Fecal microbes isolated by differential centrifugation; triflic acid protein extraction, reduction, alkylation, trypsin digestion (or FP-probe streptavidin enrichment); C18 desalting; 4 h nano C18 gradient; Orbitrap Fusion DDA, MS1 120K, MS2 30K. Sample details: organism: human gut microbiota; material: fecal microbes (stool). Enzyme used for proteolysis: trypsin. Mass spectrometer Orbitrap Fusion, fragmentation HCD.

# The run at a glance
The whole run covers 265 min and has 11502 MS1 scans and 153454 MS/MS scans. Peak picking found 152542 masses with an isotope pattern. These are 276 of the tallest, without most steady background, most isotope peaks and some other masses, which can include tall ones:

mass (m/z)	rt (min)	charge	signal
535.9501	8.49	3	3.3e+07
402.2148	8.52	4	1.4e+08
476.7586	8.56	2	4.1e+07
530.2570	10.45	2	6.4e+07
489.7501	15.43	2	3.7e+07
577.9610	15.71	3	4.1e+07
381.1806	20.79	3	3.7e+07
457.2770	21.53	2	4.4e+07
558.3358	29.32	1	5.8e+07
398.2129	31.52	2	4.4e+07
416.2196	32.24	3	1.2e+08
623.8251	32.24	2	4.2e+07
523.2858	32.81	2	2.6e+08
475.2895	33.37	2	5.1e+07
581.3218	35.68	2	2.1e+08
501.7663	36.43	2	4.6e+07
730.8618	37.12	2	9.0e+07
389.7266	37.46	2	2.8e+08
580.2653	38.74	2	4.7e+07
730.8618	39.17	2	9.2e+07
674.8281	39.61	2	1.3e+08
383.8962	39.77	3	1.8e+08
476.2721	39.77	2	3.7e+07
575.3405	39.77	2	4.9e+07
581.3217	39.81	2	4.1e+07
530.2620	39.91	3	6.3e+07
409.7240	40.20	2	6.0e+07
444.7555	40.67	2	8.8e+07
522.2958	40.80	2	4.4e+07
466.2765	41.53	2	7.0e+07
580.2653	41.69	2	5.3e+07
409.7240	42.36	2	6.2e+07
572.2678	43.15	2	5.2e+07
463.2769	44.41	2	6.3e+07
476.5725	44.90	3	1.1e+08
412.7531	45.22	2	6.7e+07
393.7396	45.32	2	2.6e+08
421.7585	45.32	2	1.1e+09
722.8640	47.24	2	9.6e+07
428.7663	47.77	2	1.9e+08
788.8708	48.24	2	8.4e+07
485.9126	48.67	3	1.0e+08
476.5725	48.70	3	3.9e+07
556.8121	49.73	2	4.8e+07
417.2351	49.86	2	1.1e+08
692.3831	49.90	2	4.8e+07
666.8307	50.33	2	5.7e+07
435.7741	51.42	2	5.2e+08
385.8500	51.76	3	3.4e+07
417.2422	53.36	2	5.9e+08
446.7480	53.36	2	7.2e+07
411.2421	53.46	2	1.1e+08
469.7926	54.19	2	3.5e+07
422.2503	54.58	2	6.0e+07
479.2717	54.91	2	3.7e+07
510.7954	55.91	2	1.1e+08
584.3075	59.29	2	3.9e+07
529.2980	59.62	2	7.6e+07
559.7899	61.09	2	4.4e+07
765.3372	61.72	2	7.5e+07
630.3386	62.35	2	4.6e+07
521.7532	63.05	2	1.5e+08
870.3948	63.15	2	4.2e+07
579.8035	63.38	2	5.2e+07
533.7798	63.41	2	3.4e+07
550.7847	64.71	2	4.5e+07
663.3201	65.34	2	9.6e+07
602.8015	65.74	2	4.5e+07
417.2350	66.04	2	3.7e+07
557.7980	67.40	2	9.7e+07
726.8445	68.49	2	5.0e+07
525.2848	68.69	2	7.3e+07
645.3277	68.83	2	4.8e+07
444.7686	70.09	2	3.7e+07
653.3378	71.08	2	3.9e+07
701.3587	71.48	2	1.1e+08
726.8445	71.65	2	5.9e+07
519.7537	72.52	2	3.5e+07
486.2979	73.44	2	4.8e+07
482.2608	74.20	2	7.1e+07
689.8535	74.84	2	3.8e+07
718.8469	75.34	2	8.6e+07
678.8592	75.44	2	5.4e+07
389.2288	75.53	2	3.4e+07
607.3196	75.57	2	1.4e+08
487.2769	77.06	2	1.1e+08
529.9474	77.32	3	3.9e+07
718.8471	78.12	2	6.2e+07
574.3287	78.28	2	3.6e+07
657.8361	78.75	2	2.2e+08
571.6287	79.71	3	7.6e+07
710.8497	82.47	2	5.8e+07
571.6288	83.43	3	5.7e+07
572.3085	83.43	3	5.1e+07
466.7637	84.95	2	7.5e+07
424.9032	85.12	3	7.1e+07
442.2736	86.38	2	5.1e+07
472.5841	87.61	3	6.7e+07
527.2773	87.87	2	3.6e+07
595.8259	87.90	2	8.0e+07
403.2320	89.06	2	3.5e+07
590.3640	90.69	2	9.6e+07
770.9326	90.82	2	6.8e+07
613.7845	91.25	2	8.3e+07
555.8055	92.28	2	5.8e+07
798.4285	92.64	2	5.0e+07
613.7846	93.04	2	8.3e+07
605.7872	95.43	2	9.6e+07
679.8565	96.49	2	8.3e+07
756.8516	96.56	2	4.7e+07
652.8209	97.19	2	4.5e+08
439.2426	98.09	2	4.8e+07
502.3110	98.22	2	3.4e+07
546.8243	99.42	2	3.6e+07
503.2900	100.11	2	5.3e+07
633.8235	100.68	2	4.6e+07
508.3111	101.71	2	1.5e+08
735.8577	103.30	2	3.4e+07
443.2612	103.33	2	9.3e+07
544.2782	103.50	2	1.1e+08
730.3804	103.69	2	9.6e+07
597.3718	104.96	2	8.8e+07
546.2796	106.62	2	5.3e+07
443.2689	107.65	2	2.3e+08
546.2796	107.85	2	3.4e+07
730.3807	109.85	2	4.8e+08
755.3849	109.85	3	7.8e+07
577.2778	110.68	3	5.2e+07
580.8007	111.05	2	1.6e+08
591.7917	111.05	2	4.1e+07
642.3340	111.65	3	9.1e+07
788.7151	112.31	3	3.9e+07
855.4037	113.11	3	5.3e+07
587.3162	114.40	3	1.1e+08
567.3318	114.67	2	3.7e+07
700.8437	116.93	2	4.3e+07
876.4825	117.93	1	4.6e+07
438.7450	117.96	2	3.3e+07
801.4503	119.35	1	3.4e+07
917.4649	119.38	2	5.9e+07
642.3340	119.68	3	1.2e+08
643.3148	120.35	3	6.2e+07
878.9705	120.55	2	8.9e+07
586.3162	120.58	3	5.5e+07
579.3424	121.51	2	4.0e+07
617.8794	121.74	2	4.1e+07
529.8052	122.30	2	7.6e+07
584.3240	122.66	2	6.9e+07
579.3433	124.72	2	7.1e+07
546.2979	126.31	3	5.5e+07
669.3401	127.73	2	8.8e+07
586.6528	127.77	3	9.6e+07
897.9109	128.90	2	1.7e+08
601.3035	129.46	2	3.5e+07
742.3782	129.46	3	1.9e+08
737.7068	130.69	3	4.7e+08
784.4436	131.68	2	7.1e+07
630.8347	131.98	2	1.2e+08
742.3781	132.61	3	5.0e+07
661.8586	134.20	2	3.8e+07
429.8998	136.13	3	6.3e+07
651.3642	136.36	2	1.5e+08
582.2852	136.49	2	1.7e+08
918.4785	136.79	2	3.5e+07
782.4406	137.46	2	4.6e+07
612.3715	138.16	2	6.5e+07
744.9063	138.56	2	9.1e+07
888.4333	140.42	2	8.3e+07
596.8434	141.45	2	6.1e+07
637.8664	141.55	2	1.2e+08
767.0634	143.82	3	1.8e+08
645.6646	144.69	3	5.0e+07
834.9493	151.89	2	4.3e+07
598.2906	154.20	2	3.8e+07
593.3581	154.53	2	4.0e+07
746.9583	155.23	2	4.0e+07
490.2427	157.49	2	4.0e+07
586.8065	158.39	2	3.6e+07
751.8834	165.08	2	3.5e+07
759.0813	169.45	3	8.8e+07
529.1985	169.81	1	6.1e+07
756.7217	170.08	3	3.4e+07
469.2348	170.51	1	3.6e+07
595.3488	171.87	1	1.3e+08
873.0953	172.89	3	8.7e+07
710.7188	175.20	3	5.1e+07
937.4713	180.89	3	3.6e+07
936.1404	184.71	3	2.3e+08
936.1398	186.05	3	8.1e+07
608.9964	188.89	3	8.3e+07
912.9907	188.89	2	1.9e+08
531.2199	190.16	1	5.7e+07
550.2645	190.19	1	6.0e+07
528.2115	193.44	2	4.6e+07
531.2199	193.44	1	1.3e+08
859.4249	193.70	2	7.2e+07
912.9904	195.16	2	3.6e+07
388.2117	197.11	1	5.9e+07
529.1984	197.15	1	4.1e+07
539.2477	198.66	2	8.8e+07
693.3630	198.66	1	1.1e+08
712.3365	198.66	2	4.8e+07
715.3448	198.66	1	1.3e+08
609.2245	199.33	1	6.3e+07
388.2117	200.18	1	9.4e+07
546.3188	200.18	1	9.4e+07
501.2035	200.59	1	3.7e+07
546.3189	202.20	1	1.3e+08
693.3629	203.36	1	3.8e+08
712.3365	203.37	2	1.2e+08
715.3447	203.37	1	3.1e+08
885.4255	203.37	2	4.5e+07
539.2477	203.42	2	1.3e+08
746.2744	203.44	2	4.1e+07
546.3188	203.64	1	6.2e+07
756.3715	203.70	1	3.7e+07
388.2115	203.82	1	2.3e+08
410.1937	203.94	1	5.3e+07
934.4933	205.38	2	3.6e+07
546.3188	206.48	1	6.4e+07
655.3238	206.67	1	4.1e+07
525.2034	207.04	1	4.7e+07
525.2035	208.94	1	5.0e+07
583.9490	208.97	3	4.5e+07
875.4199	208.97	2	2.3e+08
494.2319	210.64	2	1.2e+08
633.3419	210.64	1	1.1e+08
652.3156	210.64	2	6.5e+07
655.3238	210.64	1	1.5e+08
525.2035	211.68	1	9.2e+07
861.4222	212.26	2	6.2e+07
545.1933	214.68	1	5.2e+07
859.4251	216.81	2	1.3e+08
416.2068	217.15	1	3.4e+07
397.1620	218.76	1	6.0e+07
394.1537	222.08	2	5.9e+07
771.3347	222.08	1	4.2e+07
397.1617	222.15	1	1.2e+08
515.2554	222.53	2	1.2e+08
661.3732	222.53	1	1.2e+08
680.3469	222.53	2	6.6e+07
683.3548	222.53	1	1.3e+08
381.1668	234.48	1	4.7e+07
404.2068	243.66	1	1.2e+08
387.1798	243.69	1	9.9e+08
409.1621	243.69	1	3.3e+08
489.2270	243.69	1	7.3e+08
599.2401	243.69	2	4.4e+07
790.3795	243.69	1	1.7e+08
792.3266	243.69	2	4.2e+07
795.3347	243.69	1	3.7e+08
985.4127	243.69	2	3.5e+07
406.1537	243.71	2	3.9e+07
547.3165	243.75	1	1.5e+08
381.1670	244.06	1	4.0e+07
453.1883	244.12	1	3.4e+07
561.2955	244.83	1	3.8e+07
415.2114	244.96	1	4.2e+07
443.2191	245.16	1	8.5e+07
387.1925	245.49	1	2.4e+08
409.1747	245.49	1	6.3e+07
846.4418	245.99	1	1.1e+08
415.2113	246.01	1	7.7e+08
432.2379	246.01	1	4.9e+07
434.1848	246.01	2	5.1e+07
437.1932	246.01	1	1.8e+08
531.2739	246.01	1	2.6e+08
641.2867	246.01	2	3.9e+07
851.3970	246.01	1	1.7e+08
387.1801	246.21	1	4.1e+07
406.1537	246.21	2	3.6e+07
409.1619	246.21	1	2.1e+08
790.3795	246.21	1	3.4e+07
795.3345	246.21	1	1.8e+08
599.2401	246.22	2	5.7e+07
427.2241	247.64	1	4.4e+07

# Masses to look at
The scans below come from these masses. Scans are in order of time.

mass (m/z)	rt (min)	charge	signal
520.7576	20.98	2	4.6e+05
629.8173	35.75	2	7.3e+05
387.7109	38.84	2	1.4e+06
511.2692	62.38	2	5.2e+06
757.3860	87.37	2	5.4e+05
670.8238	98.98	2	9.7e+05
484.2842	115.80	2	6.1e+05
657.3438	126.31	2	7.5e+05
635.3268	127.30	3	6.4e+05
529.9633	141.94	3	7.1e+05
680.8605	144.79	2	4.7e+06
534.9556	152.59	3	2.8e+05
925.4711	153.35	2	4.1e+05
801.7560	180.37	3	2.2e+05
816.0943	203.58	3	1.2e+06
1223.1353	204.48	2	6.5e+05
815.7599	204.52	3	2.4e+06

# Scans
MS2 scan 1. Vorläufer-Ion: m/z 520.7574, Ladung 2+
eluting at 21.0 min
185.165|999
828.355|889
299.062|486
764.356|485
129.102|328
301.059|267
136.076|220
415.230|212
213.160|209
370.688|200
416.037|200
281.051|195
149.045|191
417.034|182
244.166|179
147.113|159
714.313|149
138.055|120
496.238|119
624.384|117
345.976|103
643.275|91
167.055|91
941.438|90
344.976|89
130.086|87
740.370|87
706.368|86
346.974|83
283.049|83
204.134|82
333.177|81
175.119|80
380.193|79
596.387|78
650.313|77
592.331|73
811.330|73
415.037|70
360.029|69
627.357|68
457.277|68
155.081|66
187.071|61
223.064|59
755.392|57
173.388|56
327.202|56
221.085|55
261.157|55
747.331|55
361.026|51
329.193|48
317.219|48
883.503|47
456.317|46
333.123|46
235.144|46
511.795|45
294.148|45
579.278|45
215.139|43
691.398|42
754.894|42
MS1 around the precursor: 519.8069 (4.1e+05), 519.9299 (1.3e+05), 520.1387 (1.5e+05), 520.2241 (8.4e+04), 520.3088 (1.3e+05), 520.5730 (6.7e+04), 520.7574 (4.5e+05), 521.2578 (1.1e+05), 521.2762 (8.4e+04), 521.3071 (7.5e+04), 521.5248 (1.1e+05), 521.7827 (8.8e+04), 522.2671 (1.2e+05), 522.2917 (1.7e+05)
Proposed sequence: VINAM[Oxidation]YGEK (near certain, 99%)
Peak labels:
a2	185.165
y7	828.355
y7-CH4SO	764.356
y1-H2O	129.102
imm Y	136.076
b2	213.160
y1	147.113
y6	714.313
y4	496.238
y5	643.275
y8	941.438
y1-NH3	130.086
y3	333.177
y6-CH4SO	650.313
y7-NH3	811.330
b3	327.202
internal NAM[Oxidation]	333.123
y5-CH4SO	579.278

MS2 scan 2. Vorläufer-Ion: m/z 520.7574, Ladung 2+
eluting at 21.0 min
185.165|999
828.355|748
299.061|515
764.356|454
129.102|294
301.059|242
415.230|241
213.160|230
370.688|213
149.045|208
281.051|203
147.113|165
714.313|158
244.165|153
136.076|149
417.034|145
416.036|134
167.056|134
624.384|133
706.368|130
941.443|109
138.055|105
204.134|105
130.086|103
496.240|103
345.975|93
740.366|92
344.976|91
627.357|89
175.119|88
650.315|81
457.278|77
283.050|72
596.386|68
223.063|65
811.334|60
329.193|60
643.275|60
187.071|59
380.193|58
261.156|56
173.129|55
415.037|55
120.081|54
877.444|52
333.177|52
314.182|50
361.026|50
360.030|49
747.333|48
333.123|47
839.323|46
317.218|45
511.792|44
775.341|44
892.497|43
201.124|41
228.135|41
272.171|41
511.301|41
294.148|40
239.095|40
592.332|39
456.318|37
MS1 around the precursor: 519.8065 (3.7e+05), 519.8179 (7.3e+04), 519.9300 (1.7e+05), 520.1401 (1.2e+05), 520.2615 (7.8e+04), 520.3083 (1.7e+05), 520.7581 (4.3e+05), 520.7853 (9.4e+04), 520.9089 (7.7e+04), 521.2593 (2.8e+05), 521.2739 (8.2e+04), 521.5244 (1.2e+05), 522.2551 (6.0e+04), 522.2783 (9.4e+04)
The same precursor as scan 1 and at about the same time. Shared peaks include that scan's b2, y1, y3, y4, y5, y6, y7 and y8.
Proposed sequence: VINAM[Oxidation]YGEK (near certain, 99%)
Peak labels:
a2	185.165
y7	828.355
y7-CH4SO	764.356
y1-H2O	129.102
b2	213.160
y1	147.113
y6	714.313
imm Y	136.076
y8	941.443
y1-NH3	130.086
y4	496.240
y6-CH4SO	650.315
y7-NH3	811.334
y5	643.275
y8-CH4SO	877.444
y3	333.177
internal NAM[Oxidation]	333.123

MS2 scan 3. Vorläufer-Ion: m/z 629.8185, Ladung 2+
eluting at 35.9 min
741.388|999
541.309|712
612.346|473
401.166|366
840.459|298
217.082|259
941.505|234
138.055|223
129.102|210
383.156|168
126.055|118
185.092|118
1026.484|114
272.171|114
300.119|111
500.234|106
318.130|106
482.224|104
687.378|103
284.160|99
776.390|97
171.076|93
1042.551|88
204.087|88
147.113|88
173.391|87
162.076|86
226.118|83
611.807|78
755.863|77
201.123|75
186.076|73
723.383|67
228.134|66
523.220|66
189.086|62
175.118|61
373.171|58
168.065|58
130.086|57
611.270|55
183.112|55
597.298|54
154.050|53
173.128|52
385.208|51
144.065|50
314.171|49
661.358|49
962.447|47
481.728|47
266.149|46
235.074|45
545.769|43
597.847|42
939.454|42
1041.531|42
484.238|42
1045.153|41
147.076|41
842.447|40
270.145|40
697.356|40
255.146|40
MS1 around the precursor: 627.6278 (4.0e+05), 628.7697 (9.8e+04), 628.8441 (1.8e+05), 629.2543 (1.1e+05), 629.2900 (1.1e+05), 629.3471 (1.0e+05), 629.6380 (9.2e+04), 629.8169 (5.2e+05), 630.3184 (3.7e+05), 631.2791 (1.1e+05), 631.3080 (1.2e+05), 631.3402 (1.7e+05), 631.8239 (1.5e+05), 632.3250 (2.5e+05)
Proposed sequence: TDTTVEAPATPR (near certain, 99%)
Peak labels:
y7	741.388
y5	541.309
y6	612.346
b4-H2O	401.166
y8	840.459
b2	217.082
y9	941.505
y2	272.171
b3-H2O	300.119
b5-H2O	500.234
b3	318.130
y10	1042.551
internal TV	201.123
y7-H2O	723.383
a2	189.086
y1	175.118
internal TV-H2O	183.112
internal TV-CO	173.128
internal PAT	270.145
y2-NH3	255.146

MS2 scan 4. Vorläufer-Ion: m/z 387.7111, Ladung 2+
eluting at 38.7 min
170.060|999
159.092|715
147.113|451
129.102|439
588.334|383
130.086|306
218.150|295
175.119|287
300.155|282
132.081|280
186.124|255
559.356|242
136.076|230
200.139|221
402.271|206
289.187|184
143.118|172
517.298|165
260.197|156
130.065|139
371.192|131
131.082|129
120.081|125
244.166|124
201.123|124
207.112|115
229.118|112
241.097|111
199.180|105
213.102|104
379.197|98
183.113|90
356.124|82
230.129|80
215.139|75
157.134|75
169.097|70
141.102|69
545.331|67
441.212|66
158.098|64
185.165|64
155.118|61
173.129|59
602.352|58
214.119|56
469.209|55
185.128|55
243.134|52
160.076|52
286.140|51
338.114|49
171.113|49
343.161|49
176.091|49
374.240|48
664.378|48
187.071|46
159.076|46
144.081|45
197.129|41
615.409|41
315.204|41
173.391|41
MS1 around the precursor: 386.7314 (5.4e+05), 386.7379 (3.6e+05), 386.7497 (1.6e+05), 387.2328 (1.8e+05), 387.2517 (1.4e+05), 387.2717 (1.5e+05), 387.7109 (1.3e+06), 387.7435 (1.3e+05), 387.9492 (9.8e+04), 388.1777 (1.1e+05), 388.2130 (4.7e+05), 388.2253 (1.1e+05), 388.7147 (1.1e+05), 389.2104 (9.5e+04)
Proposed sequence: WADLAAK (near certain, 99%)
Peak labels:
imm W	159.092
y1	147.113
y1-H2O	129.102
y6	588.334
y1-NH3	130.086
y2	218.150
internal ADL	300.155
y2-H2O	200.139
y4	402.271
y3	289.187
y5	517.298
internal ADLA	371.192
y2-NH3	201.123
precursor-NH3++	379.197
a2	230.129

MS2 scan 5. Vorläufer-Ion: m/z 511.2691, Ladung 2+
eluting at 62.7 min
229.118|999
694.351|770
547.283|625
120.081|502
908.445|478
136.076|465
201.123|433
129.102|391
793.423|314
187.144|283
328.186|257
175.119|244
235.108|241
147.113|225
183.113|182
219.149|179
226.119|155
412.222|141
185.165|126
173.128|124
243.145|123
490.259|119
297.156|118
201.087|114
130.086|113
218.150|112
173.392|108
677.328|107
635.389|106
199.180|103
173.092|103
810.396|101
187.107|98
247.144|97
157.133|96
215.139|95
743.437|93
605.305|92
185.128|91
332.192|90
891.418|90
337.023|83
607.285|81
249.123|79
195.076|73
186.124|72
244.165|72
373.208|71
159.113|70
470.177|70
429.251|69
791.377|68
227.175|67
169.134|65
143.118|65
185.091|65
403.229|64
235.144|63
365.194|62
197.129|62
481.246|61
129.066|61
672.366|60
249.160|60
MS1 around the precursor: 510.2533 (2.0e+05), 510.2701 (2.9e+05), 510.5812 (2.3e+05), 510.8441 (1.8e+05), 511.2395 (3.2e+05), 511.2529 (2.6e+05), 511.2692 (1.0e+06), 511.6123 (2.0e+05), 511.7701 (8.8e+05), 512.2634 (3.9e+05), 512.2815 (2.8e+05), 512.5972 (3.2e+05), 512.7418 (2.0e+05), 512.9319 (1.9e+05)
Proposed sequence: IDVFGSANKA (near certain, 99%)
Peak labels:
b2	229.118
y7	694.351
y6	547.283
imm F	120.081
y9	908.445
a2	201.123
y8	793.423
b3	328.186
internal VF-CO	219.149
internal NK	243.145
y5	490.259
y2	218.150
y7-NH3	677.328
internal VF	247.144
y3	332.192
y9-NH3	891.418
y4	403.229

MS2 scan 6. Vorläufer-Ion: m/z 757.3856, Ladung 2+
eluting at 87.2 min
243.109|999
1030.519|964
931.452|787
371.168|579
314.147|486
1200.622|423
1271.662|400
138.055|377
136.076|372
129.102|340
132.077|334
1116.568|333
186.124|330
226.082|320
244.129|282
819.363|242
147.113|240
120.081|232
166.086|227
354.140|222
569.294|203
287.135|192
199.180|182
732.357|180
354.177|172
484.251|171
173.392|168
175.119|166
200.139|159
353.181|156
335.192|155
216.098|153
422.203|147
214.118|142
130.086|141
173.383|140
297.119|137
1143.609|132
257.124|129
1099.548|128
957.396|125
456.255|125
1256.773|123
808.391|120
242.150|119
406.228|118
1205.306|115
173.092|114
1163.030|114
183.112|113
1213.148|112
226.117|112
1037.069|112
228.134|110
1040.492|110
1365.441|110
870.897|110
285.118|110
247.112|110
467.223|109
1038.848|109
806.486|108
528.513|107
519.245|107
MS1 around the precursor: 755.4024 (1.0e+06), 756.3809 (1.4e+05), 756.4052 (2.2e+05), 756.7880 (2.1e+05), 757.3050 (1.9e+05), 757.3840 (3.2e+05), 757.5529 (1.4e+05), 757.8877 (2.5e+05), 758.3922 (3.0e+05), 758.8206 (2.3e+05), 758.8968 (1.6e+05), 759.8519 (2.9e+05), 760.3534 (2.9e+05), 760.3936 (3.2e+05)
Proposed sequence: NQAGIVGAAYYASTK (near certain, 99%)
Peak labels:
b2	243.109
y10	1030.519
y9	931.452
b4	371.168
b3	314.147
y12	1200.622
y13	1271.662
imm Y	136.076
y1-H2O	129.102
b2-NH3	226.082
y1	147.113
b4-NH3	354.140
y5	569.294
y6	732.357
b5	484.251
y3	335.192
y1-NH3	130.086
b3-NH3	297.119
y11	1143.609
internal QAG	257.124
a5	456.255
internal AGI	242.150
y4	406.228
internal VGA	228.134
b5-NH3	467.223

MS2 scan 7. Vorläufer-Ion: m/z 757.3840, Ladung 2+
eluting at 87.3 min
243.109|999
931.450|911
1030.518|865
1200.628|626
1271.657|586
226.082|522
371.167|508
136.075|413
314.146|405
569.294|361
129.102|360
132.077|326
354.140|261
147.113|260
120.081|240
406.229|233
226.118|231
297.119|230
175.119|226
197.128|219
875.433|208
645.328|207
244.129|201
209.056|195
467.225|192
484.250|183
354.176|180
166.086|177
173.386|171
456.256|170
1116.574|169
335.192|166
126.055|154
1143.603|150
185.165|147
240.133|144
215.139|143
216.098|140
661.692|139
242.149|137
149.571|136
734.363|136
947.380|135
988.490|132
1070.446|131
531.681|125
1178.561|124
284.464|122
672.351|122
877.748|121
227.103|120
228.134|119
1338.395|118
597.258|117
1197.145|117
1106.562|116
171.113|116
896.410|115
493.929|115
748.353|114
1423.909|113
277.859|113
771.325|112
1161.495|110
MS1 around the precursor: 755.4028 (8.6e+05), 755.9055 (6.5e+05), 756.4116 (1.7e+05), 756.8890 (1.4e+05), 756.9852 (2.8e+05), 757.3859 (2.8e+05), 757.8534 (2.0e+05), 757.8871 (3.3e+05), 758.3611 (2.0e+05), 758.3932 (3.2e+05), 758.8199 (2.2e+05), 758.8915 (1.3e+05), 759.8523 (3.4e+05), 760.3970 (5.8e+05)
The same precursor as scan 6 and at about the same time. The peaks in common include that scan's y3, y4, y5, y9, y10, y11, y12 and y13.
Proposed sequence: NQAGIVGAAYYASTK (near certain, 99%)
Peak labels:
b2	243.109
y9	931.450
y10	1030.518
y12	1200.628
y13	1271.657
b2-NH3	226.082
b4	371.167
imm Y	136.075
b3	314.146
y5	569.294
y1-H2O	129.102
b4-NH3	354.140
y1	147.113
y4	406.229
b3-NH3	297.119
b5-NH3	467.225
b5	484.250
a5	456.256
y3	335.192
y11	1143.603
internal AGI	242.149
internal VGA	228.134
internal GI	171.113

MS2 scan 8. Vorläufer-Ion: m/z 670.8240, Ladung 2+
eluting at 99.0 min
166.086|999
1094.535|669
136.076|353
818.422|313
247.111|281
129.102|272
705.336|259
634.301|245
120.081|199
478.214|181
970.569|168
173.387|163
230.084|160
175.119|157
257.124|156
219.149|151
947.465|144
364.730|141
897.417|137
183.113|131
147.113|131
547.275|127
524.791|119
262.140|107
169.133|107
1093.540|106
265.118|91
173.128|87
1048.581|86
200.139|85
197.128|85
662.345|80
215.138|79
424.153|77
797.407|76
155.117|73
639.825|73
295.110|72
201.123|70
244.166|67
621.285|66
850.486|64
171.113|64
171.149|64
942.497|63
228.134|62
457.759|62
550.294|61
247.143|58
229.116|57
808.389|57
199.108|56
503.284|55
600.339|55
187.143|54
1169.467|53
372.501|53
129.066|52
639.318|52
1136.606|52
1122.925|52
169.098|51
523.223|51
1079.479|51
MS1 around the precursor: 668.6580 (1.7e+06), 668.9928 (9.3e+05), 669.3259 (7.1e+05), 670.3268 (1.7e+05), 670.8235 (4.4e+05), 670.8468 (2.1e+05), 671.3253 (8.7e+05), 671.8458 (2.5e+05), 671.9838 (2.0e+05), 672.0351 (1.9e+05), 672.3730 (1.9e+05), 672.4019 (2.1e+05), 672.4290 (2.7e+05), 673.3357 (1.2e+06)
Proposed sequence: VM[Oxidation]FELAGVSEDK (near certain, 99%)
Peak labels:
y10	1094.535
y8	818.422
b2	247.111
y1-H2O	129.102
y7	705.336
y6	634.301
imm F	120.081
y4	478.214
y9	947.465
b2-CH4SO	183.113
y1	147.113
y2	262.140
internal M[Oxidation]FE	424.153
y11++	621.285
internal AGV	228.134
b4	523.223

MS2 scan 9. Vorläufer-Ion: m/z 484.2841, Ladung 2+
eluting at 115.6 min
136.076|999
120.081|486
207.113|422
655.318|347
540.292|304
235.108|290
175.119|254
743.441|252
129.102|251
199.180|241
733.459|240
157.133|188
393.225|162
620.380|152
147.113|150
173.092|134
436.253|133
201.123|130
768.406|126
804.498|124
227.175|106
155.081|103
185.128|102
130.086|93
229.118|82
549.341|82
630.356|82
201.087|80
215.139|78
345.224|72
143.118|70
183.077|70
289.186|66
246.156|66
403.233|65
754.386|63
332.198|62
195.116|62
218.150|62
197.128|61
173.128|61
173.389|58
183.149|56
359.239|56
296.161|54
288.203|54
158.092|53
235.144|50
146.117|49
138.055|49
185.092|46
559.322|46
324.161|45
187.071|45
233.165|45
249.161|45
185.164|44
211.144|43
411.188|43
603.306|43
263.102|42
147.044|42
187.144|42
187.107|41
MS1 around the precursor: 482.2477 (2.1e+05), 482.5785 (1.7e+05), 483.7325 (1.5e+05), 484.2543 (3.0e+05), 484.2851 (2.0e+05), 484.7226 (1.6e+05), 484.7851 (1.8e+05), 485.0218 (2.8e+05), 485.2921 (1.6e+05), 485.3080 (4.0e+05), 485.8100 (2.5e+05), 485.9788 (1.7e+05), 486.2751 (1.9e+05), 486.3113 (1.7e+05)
Proposed sequence: YALAIFAAK (near certain, 99%)
Peak labels:
imm Y	136.076
imm F	120.081
a2	207.113
b2	235.108
y1-H2O	129.102
y7	733.459
internal AL-CO	157.133
y6	620.380
y1	147.113
y4	436.253
y2-NH3	201.123
y8	804.498
internal AL	185.128
y1-NH3	130.086
y5	549.341
y3	289.186
internal AIFA	403.233
internal AIF	332.198
y2	218.150

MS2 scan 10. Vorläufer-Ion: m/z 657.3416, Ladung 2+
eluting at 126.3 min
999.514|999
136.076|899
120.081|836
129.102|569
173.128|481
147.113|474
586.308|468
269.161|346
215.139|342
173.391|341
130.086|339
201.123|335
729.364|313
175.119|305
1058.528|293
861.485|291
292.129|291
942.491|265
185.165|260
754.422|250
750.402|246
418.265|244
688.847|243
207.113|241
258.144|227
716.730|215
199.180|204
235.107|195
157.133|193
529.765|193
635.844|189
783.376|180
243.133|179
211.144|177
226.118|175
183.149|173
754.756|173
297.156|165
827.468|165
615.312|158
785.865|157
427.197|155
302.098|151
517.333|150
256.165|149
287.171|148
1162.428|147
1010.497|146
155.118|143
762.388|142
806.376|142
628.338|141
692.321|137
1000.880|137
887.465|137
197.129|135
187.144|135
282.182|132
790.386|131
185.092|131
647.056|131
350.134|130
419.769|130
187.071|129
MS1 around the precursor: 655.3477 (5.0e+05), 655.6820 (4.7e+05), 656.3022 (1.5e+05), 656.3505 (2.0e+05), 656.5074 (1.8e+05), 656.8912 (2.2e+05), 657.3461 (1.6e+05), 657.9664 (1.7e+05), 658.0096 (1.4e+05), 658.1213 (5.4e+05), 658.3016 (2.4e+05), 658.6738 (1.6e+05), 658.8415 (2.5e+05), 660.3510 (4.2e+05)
Proposed sequence: unknown

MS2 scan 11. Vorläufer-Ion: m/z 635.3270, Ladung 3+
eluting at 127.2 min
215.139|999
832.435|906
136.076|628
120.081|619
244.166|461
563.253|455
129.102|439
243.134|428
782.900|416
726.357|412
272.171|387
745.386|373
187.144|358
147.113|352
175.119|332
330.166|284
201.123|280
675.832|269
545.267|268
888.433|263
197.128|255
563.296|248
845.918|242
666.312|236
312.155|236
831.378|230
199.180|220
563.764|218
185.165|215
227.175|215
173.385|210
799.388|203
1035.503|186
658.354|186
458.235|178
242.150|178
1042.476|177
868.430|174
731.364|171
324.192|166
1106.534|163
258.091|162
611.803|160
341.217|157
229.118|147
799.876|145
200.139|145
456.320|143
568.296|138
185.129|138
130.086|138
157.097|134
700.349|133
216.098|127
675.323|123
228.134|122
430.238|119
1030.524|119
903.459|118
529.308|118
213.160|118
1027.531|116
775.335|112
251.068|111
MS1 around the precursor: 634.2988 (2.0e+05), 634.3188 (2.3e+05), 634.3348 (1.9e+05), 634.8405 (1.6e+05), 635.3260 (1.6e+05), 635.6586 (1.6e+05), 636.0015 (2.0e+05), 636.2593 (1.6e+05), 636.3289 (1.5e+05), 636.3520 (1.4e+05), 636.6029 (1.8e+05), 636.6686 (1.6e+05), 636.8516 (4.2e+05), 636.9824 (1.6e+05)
Proposed sequence: LTDLLQNAFTSHPQYR (near certain, 99%)
Peak labels:
b2	215.139
imm Y	136.076
imm F	120.081
a2	187.144
y1	175.119
b3	330.166
y7	888.433
b2-H2O	197.128
y4	563.296
y11-NH3++	666.312
b3-H2O	312.155
y8	1035.503
y12++	731.364
y9	1106.534
y5	700.349

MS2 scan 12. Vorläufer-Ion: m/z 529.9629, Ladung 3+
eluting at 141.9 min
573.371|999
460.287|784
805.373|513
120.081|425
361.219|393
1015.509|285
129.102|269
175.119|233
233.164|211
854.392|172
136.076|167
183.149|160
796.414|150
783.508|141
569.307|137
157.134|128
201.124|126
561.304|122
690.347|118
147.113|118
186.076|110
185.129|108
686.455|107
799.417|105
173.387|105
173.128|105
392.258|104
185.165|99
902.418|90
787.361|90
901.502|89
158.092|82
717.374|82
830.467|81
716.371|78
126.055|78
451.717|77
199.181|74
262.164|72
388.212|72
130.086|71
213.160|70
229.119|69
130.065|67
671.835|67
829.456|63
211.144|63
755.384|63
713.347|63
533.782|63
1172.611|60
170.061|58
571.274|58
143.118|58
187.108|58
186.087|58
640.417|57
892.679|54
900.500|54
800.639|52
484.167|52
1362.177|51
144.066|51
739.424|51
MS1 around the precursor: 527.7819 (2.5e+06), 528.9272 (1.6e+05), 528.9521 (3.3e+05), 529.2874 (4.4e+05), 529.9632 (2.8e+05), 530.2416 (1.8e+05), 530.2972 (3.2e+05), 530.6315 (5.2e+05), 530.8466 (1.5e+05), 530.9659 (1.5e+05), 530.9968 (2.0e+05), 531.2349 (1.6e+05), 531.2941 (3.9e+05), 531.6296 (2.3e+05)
Proposed sequence: KFGDLEDPLLVSVR (near certain, 99%)
Peak labels:
y5	573.371
y4	460.287
b7	805.373
imm F	120.081
y3	361.219
b9	1015.509
y1	175.119
internal PL-CO	183.149
y7	783.508
internal DL-CO	201.124
b5	561.304
b6	690.347
y6	686.455
y7++	392.258
internal LV-CO	185.165
b8	902.418
b7-H2O	787.361
y1-NH3	158.092
b8++	451.717
internal LV	213.160
internal DL	229.119
internal PL	211.144
internal VS	187.108

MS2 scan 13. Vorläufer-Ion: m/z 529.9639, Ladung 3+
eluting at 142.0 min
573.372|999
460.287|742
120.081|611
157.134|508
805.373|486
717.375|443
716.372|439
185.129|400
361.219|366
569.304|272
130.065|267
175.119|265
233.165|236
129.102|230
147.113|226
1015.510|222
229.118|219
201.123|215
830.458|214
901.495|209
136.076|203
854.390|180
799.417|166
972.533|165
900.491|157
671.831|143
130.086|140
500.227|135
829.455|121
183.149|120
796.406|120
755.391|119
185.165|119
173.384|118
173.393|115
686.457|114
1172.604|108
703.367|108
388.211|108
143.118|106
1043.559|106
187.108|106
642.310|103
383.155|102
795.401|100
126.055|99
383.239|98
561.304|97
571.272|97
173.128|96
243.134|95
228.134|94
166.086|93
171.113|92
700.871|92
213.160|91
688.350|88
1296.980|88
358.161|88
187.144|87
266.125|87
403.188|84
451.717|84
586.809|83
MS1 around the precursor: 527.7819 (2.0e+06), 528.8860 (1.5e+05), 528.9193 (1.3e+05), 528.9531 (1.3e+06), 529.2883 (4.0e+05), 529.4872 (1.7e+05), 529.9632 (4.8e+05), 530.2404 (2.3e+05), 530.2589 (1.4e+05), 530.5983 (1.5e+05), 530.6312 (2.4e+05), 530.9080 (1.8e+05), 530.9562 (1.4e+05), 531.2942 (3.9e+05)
Same precursor as scan 12 and at about the same time. Shared peaks include scan 12's b7, b8++, b9, y1, y3, y4, y5 and y6.
Proposed sequence: KFGDLEDPLLVSVR (near certain, 99%)
Peak labels:
y5	573.372
y4	460.287
imm F	120.081
b7	805.373
y3	361.219
y1	175.119
b9	1015.510
y6	686.457
b5	561.304
internal DLE	358.161
b7++	403.188
b8++	451.717
Probably co-isolated: LAVEEAAALFGEHVK, charge 3, m/z 528.62; its peaks: y1 147.113, b2 185.129, y3 383.239, y5 569.304, y6 716.372, b8 755.391, y7 829.455, y8 900.491

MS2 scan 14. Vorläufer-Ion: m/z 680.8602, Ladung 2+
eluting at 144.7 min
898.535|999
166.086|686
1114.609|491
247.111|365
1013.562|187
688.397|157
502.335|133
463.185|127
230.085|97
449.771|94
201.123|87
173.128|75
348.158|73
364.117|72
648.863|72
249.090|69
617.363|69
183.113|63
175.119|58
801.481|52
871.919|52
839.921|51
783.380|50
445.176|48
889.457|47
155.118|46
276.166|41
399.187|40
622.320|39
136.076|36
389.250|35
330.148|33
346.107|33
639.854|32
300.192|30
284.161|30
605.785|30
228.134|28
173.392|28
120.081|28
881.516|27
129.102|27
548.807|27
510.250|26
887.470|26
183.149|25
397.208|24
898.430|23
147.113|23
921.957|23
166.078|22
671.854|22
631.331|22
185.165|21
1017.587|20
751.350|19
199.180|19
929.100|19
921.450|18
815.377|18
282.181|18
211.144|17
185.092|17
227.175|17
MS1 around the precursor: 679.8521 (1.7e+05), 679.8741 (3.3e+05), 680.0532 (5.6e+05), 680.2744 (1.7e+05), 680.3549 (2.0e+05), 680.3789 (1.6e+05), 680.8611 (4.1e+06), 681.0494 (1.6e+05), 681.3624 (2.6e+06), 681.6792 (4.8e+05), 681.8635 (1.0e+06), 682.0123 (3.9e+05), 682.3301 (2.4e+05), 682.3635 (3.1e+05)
Proposed sequence: VM[Oxidation]TDPIADLLTR (near certain, 99%)
Peak labels:
y8	898.535
y10	1114.609
b2	247.111
y9	1013.562
y6	688.397
y4	502.335
b4	463.185
y8++	449.771
b3	348.158
internal M[Oxidation]TD	364.117
precursor-CH4SO++	648.863
internal M[Oxidation]T	249.090
y5	617.363
b2-CH4SO	183.113
y1	175.119
y7	801.481
b4-H2O	445.176
y2	276.166
b4-CH4SO	399.187
y11-H2O++	622.320
y3	389.250
b3-H2O	330.148
internal M[Oxidation]TD-H2O	346.107
b3-CH4SO	284.161
y8-NH3	881.516
y10-H2O++	548.807
internal PI-CO	183.149
internal DPIA	397.208
precursor-H2O++	671.854
y11++	631.331
internal LL-CO	199.180
internal PIA	282.181
internal PI	211.144
internal LL	227.175

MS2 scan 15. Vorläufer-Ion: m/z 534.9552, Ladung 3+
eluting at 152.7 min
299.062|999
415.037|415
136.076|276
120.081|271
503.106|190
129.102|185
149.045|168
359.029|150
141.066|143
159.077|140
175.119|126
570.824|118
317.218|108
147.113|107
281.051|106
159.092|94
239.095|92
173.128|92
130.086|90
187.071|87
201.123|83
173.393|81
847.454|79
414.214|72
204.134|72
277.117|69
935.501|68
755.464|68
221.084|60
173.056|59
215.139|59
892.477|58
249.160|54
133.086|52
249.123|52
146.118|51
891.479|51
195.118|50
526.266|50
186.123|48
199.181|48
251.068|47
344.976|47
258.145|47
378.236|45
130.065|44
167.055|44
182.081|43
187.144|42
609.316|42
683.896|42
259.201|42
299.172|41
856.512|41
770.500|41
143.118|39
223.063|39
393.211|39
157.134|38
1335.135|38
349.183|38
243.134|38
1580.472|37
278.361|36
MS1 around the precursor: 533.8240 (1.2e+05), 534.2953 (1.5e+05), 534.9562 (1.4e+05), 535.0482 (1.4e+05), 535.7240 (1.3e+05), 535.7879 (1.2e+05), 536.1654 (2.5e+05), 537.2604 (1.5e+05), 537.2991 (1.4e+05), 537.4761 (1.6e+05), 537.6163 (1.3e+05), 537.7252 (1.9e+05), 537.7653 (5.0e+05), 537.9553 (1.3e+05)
Proposed sequence: GEYIHFTPDLLLGK (very likely, 95%)
Peak labels:
imm Y	136.076
imm F	120.081
y1-H2O	129.102
a2	159.077
y10++	570.824
y3	317.218
y1	147.113
y1-NH3	130.086
b2	187.071
internal YIH	414.214
y2	204.134
y7	755.464
y2-H2O	186.123
y7++	378.236
y8	856.512

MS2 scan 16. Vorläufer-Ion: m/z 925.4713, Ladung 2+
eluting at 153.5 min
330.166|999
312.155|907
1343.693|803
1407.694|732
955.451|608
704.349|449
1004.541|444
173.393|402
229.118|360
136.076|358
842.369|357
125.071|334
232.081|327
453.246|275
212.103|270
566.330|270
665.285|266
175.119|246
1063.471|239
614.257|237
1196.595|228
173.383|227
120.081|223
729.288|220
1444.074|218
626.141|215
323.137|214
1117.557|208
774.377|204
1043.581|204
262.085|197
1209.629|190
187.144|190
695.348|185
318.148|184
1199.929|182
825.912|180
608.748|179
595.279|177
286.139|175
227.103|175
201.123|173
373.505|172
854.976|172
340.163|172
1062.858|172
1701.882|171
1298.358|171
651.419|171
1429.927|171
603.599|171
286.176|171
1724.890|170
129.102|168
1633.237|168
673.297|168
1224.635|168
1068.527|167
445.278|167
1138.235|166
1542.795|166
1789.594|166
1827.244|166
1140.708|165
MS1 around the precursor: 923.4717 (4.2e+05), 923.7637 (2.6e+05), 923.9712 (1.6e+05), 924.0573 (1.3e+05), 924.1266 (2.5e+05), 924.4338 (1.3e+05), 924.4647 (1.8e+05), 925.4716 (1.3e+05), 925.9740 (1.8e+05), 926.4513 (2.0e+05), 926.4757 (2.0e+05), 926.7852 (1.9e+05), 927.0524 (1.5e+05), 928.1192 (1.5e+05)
Proposed sequence: LDTLPNGAIIIDEYM[Oxidation]R (near certain, 99%)
Peak labels:
b3	330.166
b3-H2O	312.155
y12-CH4SO	1343.693
y12	1407.694
y7	955.451
y12++	704.349
y8-CH4SO	1004.541
b2	229.118
imm Y	136.076
y6	842.369
internal PNGAI	453.246
internal PNGAII	566.330
y5-CH4SO	665.285
y1	175.119
y4	614.257
y10	1196.595
y5	729.288
y12-H2O++	695.348
a2	201.123
internal PNGA	340.163
y8	1068.527

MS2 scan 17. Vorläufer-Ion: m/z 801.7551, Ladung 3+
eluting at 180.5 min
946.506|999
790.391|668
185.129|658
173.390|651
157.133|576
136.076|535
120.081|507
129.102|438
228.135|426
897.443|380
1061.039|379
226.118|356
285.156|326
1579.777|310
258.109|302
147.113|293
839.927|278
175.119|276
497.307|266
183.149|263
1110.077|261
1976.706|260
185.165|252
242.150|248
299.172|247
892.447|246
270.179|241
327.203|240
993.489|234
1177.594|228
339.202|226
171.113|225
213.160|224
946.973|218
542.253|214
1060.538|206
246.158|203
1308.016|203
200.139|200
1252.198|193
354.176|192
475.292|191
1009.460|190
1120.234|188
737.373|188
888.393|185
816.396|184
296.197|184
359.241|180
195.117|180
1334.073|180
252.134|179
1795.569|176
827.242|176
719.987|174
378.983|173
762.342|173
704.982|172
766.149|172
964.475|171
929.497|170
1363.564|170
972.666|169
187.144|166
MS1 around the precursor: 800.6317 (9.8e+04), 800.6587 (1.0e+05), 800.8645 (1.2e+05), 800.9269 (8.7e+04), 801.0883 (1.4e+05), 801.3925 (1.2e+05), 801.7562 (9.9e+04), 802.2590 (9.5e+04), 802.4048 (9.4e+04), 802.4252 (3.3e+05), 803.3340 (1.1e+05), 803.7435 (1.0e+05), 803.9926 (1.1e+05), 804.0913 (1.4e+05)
Proposed sequence: AIVGGLVDVPFENKVEFDDLAR (very likely, 90%)
Peak labels:
y13++	790.391
b2	185.129
a2	157.133
imm F	120.081
internal GGL	228.135
y15++	897.443
y19++ 13C	1061.039
y13	1579.777
y14++	839.927
y1	175.119
y20++	1110.077
internal IVG	270.179
internal IVGG	327.203
y16++	946.973
y19++	1060.538
y2	246.158
y3	359.241
y8	964.475

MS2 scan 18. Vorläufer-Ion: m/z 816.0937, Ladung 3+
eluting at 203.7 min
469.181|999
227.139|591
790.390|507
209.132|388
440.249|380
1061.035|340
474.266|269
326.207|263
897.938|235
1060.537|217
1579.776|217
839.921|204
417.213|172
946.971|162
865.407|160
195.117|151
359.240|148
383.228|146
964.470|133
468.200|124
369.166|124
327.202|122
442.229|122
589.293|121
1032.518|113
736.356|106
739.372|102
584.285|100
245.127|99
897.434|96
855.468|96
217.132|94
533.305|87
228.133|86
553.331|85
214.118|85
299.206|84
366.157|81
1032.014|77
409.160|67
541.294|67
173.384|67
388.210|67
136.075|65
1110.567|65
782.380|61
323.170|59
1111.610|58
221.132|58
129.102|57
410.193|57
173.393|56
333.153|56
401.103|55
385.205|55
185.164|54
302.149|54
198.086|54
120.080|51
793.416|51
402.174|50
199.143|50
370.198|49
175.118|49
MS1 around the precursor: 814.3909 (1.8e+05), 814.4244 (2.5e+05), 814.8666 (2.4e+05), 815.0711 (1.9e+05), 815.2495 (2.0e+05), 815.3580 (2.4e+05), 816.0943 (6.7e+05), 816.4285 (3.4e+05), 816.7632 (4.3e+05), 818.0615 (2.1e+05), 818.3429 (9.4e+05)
Relative to scan 17, the neutral mass is about 43.02 Da heavier. Recurring here: that scan's y3, y8, y13, y13++, y14++, y15++, y16++ and y19++.
Proposed sequence: [Carbamyl]-AIVGGLVDVPFENKVEFDDLAR (very likely, 85%); or something unlisted (long shot, 15%)
Peak labels:
y13++	790.390
y19++ 13C	1061.035
y4	474.266
y19++	1060.537
y13	1579.776
y14++	839.921
y16++	946.971
y7	865.407
y3	359.240
y8	964.470
b3	327.202
y5	589.293
y18++ 13C	1032.518
y6	736.356
y15++	897.434
b2	228.133
internal VGG	214.118
a3	299.206
y18++	1032.014
b11	1111.610
internal GLVD	385.205
imm F	120.080
y1	175.118

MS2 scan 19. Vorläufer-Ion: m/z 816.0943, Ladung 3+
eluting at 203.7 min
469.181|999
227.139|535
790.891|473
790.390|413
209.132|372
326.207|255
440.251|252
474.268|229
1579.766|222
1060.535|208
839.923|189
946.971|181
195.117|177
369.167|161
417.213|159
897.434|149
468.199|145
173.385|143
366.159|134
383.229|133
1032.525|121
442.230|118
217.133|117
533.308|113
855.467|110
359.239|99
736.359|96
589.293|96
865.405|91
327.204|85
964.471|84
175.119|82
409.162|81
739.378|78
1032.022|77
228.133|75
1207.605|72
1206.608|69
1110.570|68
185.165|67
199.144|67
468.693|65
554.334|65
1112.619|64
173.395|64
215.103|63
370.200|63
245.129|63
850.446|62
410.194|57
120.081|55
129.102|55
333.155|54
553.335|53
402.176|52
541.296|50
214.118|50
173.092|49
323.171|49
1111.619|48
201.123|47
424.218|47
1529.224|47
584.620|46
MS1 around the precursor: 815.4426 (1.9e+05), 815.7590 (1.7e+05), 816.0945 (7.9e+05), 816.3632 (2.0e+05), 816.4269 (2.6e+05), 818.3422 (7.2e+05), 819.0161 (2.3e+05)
The same precursor as scan 18 and at about the same time. The peaks in common include scan 18's y8, y13, y13++, y14++, y15++, y16++, y18++ and y19++.
Proposed sequence: [Carbamyl]-AIVGGLVDVPFENKVEFDDLAR (likely, 75%); or something unlisted (long shot, 25%)
Peak labels:
y13++ 13C	790.891
y13++	790.390
y4	474.268
y13	1579.766
y19++	1060.535
y14++	839.923
y16++	946.971
y15++	897.434
y18++ 13C	1032.525
y3	359.239
y6	736.359
y5	589.293
y7	865.405
b3	327.204
y8	964.471
y1	175.119
y18++	1032.022
b2	228.133
y10 13C	1207.605
y10	1206.608
b6	554.334
b11 13C	1112.619
imm F	120.081
internal VGG	214.118
b11	1111.619

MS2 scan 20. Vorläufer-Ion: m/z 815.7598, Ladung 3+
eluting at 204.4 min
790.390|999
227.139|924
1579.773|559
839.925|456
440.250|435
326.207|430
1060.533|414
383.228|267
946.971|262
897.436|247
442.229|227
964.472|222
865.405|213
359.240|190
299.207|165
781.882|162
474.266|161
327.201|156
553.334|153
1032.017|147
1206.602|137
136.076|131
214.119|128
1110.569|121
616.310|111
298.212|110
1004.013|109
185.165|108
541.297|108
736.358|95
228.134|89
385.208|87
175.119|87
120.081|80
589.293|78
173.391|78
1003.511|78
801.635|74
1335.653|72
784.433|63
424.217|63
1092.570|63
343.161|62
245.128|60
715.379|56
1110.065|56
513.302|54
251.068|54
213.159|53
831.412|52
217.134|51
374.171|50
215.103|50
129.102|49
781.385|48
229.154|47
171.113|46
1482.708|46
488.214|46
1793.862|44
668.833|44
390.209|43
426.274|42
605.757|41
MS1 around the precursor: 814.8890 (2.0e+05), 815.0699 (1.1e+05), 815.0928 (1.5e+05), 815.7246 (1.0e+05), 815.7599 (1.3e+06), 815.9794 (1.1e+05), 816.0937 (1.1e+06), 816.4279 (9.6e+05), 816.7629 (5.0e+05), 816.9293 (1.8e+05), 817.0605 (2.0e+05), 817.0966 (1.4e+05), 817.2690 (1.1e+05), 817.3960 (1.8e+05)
Relative to scan 17, the neutral mass is about 42.01 Da heavier. Recurring here: scan 17's y8, y13, y13++, y14++, y15++, y16++, y19++ and y20++. Moved by the same mass: that scan's b2 to 227.139.
Proposed sequence: [Acetyl]-AIVGGLVDVPFENKVEFDDLAR (near certain, 99%)
Peak labels:
y13++	790.390
b2	227.139
y13	1579.773
y14++	839.925
b5	440.250
b3	326.207
y19++	1060.533
b4	383.228
y16++	946.971
y15++	897.436
y8	964.472
y7	865.405
y3	359.240
y13-NH3++	781.882
y4	474.266
internal IVGG	327.201
b6	553.334
y18++	1032.017
y10	1206.602
internal VGG	214.119
y20++ 13C	1110.569
internal PFENK	616.310
a3	298.212
y17++ 13C	1004.013
internal IV-CO	185.165
y6	736.358
internal GGL	228.134
internal GLVD	385.208
y1	175.119
imm F	120.081
y5	589.293
y17++	1003.511
y11	1335.653
y9	1092.570
internal PF	245.128
internal PFENKV	715.379
y20++	1110.065
internal IV	213.159
y14-NH3++	831.412
internal PF-CO	217.134
internal PFE	374.171
internal VD	215.103
y13-H2O++	781.385
internal GL	171.113
y12	1482.708
internal PFEN	488.214
y15	1793.862

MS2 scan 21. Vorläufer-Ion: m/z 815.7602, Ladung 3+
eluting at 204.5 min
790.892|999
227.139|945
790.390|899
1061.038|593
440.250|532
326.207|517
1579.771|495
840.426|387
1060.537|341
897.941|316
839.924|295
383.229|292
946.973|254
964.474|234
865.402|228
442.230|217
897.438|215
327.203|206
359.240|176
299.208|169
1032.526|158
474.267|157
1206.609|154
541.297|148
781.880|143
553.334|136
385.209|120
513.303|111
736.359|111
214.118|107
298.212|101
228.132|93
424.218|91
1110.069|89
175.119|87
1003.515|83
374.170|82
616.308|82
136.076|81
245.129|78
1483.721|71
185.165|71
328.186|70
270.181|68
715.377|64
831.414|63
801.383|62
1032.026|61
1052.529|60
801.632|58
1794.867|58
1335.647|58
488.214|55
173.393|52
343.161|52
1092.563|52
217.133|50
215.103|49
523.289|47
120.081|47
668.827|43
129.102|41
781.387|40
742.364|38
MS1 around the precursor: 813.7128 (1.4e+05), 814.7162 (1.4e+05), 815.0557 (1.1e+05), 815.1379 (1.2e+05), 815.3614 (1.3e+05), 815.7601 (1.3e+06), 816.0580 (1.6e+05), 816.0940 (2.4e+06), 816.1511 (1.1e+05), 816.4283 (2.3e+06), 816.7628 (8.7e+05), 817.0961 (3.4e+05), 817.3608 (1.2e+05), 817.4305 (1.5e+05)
Same precursor as scan 20 and at about the same time. Shared peaks include scan 20's y13++, y14++, y15++, y16++, y17++, y18++, y19++ and y20++.
Proposed sequence: [Acetyl]-AIVGGLVDVPFENKVEFDDLAR (near certain, 99%)
Peak labels:
y13++ 13C	790.892
b2	227.139
y13++	790.390
y19++ 13C	1061.038
b5	440.250
b3	326.207
y13	1579.771
y14++ 13C	840.426
y19++	1060.537
y15++ 13C	897.941
y14++	839.924
b4	383.229
y16++	946.973
y8	964.474
y7	865.402
y15++	897.438
internal IVGG	327.203
y3	359.240
y4	474.267
y10	1206.609
y13-NH3++	781.880
b6	553.334
internal GLVD	385.209
y6	736.359
internal VGG	214.118
a3	298.212
internal GGL	228.132
y20++	1110.069
y1	175.119
y17++	1003.515
internal PFE	374.170
internal PFENK	616.308
internal PF	245.129
internal LVD	328.186
internal IVG	270.181
internal PFENKV	715.377
y14-NH3++	831.414
y18++	1032.026
y11	1335.647
internal PFEN	488.214
y9	1092.563
internal PF-CO	217.133
internal VD	215.103
imm F	120.081
y13-H2O++	781.387

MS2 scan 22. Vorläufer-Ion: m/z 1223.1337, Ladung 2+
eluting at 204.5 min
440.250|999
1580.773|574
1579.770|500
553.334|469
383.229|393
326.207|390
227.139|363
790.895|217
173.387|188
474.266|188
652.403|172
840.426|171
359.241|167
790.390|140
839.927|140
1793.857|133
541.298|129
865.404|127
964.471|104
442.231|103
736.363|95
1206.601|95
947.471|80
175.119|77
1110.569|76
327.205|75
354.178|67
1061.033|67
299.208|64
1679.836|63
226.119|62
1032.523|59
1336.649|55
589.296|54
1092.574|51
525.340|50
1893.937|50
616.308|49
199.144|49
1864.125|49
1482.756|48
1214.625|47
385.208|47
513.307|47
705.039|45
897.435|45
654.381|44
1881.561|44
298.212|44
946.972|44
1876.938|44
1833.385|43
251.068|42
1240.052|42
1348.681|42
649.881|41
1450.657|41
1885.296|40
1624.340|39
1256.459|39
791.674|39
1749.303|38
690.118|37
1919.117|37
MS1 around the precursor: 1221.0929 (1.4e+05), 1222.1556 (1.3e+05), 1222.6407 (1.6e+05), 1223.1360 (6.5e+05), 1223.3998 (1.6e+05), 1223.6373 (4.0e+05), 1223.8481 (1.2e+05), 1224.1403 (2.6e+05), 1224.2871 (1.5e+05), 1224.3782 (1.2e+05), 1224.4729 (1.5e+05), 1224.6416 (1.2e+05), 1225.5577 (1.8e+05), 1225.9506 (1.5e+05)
The same neutral mass as scan 20, at another charge and at about the same time. Shared peaks include that scan's y9, y10, y13, y13++, y14++, y15, y15++ and y16++.
Proposed sequence: [Acetyl]-AIVGGLVDVPFENKVEFDDLAR (near certain, 99%)
Peak labels:
b5	440.250
y13 13C	1580.773
y13	1579.770
b6	553.334
b4	383.229
b3	326.207
b2	227.139
y13++ 13C	790.895
y4	474.266
b7	652.403
y14++ 13C	840.426
y3	359.241
y13++	790.390
y14++	839.927
y15	1793.857
y7	865.404
y8	964.471
y6	736.363
y10	1206.601
y16++ 13C	947.471
y1	175.119
internal IVGG	327.205
y5	589.296
y9	1092.574
a6	525.340
internal PFENK	616.308
a2	199.144
precursor-NH3++	1214.625
internal GLVD	385.208
y15++	897.435
a3	298.212
y16++	946.972

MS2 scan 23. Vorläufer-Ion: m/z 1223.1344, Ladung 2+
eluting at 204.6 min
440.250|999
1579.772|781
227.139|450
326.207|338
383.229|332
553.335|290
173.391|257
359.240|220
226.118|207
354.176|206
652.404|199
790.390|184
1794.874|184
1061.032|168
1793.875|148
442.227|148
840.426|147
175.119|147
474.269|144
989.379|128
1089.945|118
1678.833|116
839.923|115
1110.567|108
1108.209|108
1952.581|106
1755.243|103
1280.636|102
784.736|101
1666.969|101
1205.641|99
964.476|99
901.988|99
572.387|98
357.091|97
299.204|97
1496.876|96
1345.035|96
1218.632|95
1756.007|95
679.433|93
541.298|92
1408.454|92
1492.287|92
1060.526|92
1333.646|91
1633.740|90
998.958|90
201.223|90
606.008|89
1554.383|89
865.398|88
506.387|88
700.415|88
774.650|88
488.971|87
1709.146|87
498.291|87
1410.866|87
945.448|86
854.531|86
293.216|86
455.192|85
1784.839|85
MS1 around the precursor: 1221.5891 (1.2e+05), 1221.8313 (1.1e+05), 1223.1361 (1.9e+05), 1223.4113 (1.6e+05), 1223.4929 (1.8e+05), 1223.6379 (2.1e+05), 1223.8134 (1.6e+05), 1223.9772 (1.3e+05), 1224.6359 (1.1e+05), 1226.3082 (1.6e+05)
Same precursor as scan 22 and at about the same time. Shared peaks include scan 22's y3, y4, y7, y8, y13, y13++, y14++ and y15.
Proposed sequence: [Acetyl]-AIVGGLVDVPFENKVEFDDLAR (near certain, 99%)
Peak labels:
b5	440.250
y13	1579.772
b2	227.139
b3	326.207
b4	383.229
b6	553.335
y3	359.240
b7	652.404
y13++	790.390
y15 13C	1794.874
y19++ 13C	1061.032
y15	1793.875
y14++ 13C	840.426
y1	175.119
y4	474.269
y14	1678.833
y14++	839.923
y8	964.476
y19++	1060.526
y7	865.398

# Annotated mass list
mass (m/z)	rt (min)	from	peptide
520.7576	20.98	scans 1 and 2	VINAM[Oxidation]YGEK
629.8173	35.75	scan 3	TDTTVEAPATPR
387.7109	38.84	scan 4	WADLAAK
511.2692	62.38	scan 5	IDVFGSANKA
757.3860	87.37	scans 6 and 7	NQAGIVGAAYYASTK
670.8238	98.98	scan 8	VM[Oxidation]FELAGVSEDK
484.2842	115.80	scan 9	YALAIFAAK
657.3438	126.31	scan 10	unassigned
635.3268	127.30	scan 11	LTDLLQNAFTSHPQYR
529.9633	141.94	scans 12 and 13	KFGDLEDPLLVSVR
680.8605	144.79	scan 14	VM[Oxidation]TDPIADLLTR
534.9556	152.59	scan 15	GEYIHFTPDLLLGK
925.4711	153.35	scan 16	LDTLPNGAIIIDEYM[Oxidation]R
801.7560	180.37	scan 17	AIVGGLVDVPFENKVEFDDLAR
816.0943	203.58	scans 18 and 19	[Carbamyl]-AIVGGLVDVPFENKVEFDDLAR
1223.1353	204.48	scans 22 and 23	[Acetyl]-AIVGGLVDVPFENKVEFDDLAR
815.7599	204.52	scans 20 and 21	[Acetyl]-AIVGGLVDVPFENKVEFDDLAR